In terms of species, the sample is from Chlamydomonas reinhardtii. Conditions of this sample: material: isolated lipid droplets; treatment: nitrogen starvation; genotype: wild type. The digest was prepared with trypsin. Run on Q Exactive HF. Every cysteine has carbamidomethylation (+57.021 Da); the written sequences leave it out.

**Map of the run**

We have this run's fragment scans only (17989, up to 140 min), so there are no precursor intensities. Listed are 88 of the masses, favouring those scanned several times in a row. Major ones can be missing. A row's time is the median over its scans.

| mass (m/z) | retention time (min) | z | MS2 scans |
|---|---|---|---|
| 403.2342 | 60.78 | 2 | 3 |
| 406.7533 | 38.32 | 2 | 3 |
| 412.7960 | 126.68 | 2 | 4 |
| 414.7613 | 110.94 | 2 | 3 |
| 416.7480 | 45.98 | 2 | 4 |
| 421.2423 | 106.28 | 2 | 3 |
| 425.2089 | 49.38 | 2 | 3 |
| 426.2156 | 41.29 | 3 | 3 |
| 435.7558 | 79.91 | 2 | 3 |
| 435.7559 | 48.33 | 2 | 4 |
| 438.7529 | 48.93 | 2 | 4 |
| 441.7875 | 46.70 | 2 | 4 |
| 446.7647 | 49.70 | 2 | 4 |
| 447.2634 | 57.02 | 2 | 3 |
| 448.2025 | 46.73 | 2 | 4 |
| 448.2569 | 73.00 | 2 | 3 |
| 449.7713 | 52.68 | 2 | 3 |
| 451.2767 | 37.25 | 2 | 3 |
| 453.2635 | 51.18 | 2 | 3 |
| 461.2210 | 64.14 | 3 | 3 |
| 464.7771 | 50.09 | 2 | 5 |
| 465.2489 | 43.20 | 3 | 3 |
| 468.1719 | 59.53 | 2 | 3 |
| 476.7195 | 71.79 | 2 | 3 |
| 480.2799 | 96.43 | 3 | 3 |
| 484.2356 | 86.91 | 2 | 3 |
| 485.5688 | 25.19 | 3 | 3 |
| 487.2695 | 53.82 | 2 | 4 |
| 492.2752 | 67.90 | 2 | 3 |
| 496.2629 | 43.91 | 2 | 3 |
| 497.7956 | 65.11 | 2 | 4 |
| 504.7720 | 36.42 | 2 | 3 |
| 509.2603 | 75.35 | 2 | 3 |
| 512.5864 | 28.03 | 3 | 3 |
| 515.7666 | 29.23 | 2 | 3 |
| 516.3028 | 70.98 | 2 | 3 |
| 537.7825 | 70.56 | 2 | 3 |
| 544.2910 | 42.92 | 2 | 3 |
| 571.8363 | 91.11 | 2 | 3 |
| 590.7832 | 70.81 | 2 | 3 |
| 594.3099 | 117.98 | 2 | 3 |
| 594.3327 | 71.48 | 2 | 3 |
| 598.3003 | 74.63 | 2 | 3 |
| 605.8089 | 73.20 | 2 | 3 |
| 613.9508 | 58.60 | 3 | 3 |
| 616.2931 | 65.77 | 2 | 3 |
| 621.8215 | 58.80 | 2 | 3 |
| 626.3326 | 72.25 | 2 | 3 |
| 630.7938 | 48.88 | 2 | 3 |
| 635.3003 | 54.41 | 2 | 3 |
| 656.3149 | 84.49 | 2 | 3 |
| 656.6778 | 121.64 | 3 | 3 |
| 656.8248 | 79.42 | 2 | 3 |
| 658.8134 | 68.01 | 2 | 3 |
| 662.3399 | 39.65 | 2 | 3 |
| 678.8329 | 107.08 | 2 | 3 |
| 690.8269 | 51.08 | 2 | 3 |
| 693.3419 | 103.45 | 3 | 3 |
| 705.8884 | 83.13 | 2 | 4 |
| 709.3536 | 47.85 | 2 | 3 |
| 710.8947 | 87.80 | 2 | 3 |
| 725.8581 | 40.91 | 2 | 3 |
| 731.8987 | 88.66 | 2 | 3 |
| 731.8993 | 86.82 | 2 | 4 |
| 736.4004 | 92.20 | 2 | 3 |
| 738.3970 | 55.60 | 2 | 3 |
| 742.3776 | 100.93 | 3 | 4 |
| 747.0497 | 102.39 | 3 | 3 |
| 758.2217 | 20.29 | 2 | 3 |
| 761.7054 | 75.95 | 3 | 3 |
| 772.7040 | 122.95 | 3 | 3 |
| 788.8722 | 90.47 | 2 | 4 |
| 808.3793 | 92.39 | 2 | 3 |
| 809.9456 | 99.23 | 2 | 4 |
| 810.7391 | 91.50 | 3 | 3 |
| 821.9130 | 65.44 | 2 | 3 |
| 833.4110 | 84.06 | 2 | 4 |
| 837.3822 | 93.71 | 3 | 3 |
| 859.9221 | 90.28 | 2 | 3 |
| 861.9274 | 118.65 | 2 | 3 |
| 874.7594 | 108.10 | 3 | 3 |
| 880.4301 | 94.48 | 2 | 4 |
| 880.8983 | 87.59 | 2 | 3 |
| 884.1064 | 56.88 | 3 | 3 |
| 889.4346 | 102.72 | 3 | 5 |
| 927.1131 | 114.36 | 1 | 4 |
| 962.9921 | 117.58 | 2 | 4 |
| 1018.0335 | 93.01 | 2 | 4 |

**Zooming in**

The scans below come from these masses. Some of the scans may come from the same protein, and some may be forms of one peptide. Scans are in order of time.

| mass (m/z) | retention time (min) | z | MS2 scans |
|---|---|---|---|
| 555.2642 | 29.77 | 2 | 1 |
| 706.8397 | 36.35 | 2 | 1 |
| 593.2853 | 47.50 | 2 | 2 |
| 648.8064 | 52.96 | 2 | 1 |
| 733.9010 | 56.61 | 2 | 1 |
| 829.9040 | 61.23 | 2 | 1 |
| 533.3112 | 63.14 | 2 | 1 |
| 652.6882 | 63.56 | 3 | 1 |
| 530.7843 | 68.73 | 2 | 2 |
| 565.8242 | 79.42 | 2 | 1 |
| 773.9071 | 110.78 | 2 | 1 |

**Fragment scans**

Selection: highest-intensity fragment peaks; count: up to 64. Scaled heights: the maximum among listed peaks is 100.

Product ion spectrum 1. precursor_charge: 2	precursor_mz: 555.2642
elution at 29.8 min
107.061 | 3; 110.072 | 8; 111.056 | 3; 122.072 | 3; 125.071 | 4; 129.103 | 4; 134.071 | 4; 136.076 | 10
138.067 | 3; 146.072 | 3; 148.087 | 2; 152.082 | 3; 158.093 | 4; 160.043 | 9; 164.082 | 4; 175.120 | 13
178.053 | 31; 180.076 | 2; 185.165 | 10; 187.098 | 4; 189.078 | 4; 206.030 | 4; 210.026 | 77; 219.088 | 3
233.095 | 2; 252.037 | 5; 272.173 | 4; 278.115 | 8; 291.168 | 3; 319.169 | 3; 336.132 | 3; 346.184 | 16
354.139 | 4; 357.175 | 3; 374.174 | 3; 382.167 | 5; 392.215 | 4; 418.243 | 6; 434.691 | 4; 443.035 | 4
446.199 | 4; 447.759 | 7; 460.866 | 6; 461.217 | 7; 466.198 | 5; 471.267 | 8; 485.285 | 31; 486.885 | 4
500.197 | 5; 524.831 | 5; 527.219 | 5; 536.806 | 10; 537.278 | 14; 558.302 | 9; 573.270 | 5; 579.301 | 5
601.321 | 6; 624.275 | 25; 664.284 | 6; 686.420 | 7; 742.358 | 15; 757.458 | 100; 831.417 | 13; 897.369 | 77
Candidate: LVGTDYN[+0.9840]GNR, 0.98
Assignments:
y8	897.37
y5	624.28
y3	346.18
y1	175.12
a2	185.17
imm. Y	136.08
y1-NH3	158.09

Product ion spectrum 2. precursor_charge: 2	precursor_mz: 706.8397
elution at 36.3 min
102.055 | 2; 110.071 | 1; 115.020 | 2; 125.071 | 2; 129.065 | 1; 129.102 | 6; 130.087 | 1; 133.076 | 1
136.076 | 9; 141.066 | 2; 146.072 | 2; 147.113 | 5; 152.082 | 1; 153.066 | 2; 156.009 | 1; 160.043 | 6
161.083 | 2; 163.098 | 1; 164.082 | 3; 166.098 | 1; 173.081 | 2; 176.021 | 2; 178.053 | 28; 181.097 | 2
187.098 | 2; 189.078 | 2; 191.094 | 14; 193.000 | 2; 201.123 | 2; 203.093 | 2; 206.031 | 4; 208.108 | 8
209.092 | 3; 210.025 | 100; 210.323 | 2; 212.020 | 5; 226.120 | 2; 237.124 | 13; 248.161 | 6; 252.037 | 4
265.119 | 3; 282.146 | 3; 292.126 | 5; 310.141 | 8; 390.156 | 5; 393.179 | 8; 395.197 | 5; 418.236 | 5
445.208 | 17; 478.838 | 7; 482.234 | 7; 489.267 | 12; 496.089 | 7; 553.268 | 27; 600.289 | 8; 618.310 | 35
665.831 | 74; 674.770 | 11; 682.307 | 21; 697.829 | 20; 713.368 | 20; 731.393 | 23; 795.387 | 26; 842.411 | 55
Candidate: QPTYQIEASM[+15.9949]TK, 0.99
Assignments:
b7-H2O	842.41
y6-CH4SO	618.31
y5	553.27
y7	795.39
y7-CH4SO	731.39
y6	682.31
b6-H2O	713.37
precursor-H2O++	697.83
y5-CH4SO	489.27
imm. Y	136.08
b2-H2O	208.11
b5-H2O	600.29
int TYQ	393.18
b3-NH3	310.14
y4	482.23
y1-H2O	129.10
y2	248.16
y3	395.20
y1	147.11
b2-NH3	209.09
b2	226.12
imm. E	102.06
y1-NH3	130.09

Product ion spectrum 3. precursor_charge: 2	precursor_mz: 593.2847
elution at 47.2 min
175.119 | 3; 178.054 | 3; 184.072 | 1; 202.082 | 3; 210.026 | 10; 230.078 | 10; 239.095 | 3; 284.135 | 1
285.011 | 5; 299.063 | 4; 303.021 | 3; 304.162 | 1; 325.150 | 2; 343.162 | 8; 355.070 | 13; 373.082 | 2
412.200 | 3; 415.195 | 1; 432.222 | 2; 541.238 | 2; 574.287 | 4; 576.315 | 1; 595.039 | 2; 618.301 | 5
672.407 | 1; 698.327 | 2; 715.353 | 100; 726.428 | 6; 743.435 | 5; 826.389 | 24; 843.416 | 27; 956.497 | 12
Candidate: NDIQPWQER, 0.99
Assignments:
y5	715.35
y6	843.42
y6-NH3	826.39
y7	956.50
b2	230.08
b3	343.16
y4	618.30
int QPW	412.20
y1	175.12
a2	202.08
y5-NH3	698.33
b3-H2O	325.15
int PWQE	541.24
y3	432.22
y2	304.16
y3-NH3	415.20

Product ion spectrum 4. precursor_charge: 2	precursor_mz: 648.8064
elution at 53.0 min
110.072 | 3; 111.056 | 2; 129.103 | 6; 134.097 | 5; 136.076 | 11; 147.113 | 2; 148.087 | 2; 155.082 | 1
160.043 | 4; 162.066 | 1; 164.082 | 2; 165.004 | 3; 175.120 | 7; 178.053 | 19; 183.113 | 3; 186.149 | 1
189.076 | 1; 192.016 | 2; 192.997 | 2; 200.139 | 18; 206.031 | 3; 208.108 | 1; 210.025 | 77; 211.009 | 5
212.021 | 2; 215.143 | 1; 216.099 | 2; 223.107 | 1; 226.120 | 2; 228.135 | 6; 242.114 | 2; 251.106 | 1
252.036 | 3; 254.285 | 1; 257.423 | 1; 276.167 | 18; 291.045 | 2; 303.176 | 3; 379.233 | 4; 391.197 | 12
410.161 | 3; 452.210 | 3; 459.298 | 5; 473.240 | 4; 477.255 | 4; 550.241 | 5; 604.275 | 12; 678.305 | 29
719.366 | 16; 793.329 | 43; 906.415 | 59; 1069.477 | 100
Candidate: NLYLDSAEDTR, 0.99
Assignments:
y9	1069.48
b8	906.42
y7	793.33
y6	678.31
y2	276.17
a2	200.14
b3	391.20
imm. Y	136.08
y1	175.12
b2	228.14

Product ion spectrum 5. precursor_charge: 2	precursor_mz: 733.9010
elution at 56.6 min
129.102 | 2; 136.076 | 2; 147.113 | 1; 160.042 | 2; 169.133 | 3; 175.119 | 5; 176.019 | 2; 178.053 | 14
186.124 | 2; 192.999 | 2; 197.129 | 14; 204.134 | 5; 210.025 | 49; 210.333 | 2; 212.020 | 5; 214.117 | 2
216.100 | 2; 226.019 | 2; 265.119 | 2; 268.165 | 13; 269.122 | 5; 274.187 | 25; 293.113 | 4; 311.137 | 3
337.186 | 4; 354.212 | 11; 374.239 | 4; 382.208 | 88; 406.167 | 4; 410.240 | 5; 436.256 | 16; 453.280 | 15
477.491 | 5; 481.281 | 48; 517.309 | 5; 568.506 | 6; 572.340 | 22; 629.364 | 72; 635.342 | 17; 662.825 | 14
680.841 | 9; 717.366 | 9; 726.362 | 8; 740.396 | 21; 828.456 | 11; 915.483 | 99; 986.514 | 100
Candidate: [+26.0157]-LGANVASAQGPTGLGK, 0.90
Assignments:
y10	915.48
b4	382.21
y7	629.36
b5	481.28
y6	572.34
y8-NH3	740.40
a5	453.28
b2	197.13
b3	268.17
a4	354.21
y9	828.46
y2	204.13
y4	374.24
a2	169.13
int NV	214.12
y2-H2O	186.12
y1-H2O	129.10
y1	147.11

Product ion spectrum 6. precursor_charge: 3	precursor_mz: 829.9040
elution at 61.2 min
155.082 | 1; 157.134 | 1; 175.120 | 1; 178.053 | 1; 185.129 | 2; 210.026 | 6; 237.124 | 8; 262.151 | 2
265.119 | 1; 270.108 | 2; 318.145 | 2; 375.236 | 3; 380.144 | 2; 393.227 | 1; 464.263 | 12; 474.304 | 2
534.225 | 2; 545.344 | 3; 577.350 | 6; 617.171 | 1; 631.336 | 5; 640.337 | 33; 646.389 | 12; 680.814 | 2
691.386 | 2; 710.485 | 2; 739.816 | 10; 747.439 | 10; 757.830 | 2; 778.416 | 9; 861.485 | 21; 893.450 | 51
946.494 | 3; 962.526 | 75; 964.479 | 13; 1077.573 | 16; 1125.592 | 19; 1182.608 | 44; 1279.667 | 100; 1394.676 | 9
Candidate: unassigned
Part of the spectrum fits: TYDPGYTNTTAVISR [z=2] - y1 175.12, y2 262.15, b2 265.12, y3 375.24, b3 380.14, y4 474.30, y5 545.34, y6 646.39, y7 747.44, y8 861.49, y9 962.53, y10 1125.59, y11 1182.61, y12 1279.67

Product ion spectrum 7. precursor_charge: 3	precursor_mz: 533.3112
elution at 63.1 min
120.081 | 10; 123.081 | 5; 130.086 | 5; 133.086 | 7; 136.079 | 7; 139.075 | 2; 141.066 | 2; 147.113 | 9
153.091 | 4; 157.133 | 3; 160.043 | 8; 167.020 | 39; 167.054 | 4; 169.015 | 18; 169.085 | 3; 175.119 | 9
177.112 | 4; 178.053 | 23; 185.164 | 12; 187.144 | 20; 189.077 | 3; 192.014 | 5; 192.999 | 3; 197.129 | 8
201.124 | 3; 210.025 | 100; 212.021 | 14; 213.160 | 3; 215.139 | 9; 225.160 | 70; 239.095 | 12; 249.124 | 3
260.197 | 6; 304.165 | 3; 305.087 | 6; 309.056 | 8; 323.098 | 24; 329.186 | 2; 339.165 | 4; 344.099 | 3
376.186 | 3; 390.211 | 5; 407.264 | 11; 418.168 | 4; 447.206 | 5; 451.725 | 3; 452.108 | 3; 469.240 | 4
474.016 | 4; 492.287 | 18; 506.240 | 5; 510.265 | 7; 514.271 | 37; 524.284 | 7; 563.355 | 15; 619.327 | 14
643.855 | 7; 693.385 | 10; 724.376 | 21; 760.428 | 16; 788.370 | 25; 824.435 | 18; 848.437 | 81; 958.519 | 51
Candidate: no peptide assigned

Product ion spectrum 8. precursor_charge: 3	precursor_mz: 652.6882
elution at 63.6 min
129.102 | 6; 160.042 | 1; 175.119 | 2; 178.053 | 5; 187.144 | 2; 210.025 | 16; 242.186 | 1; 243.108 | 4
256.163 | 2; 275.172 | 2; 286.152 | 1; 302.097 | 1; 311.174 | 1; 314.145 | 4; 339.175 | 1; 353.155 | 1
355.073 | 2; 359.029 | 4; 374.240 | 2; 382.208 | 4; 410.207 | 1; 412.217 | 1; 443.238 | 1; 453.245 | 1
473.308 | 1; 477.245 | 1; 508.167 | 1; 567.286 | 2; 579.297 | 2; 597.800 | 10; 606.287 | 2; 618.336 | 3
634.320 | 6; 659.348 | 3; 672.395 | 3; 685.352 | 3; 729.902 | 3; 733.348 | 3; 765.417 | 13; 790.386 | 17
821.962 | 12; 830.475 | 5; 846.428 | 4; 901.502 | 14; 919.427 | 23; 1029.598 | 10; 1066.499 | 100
Candidate: AGNALADDAKKAANTAVVGAK, 0.99
Assignments:
y10	901.50
y16++	765.42
y17++	821.96
y11	1029.60
y1-H2O	129.10
y9	830.48
b3	243.11
b4	314.15
y14++	672.40
y15++	729.90
y3	275.17
y4	374.24
int ALA	256.16
b5-NH3	410.21
y5	473.31
a4	286.15
int ADD	302.10

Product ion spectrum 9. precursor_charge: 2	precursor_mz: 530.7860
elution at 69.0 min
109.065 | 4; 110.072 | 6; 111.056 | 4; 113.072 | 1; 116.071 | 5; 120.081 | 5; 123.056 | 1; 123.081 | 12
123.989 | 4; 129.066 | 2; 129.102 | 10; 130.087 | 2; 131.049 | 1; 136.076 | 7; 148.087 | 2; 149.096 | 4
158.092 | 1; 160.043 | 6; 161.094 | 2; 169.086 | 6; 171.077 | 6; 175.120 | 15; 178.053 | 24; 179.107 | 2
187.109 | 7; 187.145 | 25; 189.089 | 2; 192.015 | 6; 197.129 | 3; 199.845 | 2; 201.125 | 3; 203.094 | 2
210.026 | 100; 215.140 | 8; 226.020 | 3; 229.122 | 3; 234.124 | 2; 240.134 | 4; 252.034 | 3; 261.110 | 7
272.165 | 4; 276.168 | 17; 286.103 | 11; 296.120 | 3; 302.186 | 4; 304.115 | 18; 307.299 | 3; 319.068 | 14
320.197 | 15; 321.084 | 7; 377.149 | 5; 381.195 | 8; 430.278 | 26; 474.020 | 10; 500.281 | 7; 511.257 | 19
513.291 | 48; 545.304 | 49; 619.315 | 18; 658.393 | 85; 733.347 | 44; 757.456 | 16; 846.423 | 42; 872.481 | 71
Candidate: STDVIDAIAR, 0.99
Assignments:
y6	658.39
y8	872.48
y5	545.30
y4	430.28
b3	304.12
y7	757.46
y1	175.12
b3-H2O	286.10
b2-H2O	171.08
a2	161.09
b2	189.09
y1-NH3	158.09

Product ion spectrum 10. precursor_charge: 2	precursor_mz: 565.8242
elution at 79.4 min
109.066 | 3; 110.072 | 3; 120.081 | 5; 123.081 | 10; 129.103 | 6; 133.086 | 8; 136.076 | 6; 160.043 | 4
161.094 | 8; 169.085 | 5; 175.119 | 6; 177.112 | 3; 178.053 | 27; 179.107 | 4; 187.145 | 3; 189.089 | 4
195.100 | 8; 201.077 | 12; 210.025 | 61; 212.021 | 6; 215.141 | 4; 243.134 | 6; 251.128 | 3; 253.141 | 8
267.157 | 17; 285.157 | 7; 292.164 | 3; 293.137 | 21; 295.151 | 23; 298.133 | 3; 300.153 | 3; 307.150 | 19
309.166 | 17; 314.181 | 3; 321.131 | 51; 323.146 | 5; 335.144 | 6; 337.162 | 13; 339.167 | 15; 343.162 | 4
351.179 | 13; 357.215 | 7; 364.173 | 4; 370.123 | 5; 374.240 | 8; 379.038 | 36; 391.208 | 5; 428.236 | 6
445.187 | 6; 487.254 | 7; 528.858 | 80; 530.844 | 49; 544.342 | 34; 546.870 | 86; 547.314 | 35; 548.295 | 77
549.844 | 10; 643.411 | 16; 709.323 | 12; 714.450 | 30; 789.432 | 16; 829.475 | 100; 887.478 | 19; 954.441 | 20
Candidate: TSIDAVGLNLK, 0.99
Assignments:
y8	829.48
y5	544.34
y7	714.45
y6	643.41
y3	374.24
a2	161.09
y3-NH3	357.22
y1-H2O	129.10
b2	189.09

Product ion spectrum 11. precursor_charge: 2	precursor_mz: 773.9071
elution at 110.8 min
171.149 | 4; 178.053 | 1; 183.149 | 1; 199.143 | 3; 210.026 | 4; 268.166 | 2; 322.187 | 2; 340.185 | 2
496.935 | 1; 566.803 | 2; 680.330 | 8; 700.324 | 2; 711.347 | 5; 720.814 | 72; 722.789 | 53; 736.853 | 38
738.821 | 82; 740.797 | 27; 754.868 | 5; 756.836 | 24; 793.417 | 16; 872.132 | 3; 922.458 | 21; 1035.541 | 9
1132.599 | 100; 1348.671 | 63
Candidate: VVSEPLELTQEFR, 0.99
Assignments:
y9	1132.60
y11	1348.67
y7	922.46
y6	793.42
y8	1035.54
y5	680.33
a2	171.15
b2	199.14
y9++	566.80
int EPL	340.19
y2	322.19
b3-H2O	268.17

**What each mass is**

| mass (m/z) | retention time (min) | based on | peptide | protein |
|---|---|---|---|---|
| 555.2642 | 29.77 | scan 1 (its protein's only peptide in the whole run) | LVGTDYN[+0.9840]GNR | NADH dehydrogenase [ubiquinone] 1 alpha subcomplex subunit 12 (Q6UP31) (rests on one peptide) |
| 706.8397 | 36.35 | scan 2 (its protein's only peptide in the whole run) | QPTYQIEASM[+15.9949]TK | NADH dehydrogenase [ubiquinone] 1 alpha subcomplex subunit 12 (Q6UP31) (rests on one peptide) |
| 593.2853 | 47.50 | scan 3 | NDIQPWQER | psbC |
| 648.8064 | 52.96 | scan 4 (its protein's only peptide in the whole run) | NLYLDSAEDTR | Aldehyde dehydrogenase domain-containing protein (A0A2K3D385) (rests on one peptide) |
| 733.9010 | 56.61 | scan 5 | [+26.0157]-LGANVASAQGPTGLGK | psbC |
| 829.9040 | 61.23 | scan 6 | unlabelled | - |
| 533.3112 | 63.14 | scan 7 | unlabelled | - |
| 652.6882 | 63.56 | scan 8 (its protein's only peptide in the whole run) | AGNALADDAKKAANTAVVGAK | Uncharacterized protein (A0A2K3E051) (rests on one peptide) |
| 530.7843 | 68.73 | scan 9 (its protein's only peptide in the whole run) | STDVIDAIAR | NADH dehydrogenase [ubiquinone] flavoprotein 1, mitochondrial (A8ICJ1) (rests on one peptide) |
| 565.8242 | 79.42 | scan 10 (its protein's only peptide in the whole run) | TSIDAVGLNLK | GP1 (rests on one peptide) |
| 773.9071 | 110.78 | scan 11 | VVSEPLELTQEFR | NADH:ubiquinone oxidoreductase 30kDa subunit domain-containing protein (A8IHL3) |

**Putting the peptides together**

- Scans 1 and 2: 2 peptides of NADH dehydrogenase [ubiquinone] 1 alpha subcomplex subunit 12 (CHLRE_11g467767v5, Q6UP31). These scans cover residues 51-60 and 111-122 of its 156 residues.
- Scans 3 and 5: 2 peptides of Photosystem II CP43 reaction center protein (psbC, P10898). These scans cover residues 312-327 and 370-378 of its 461 residues.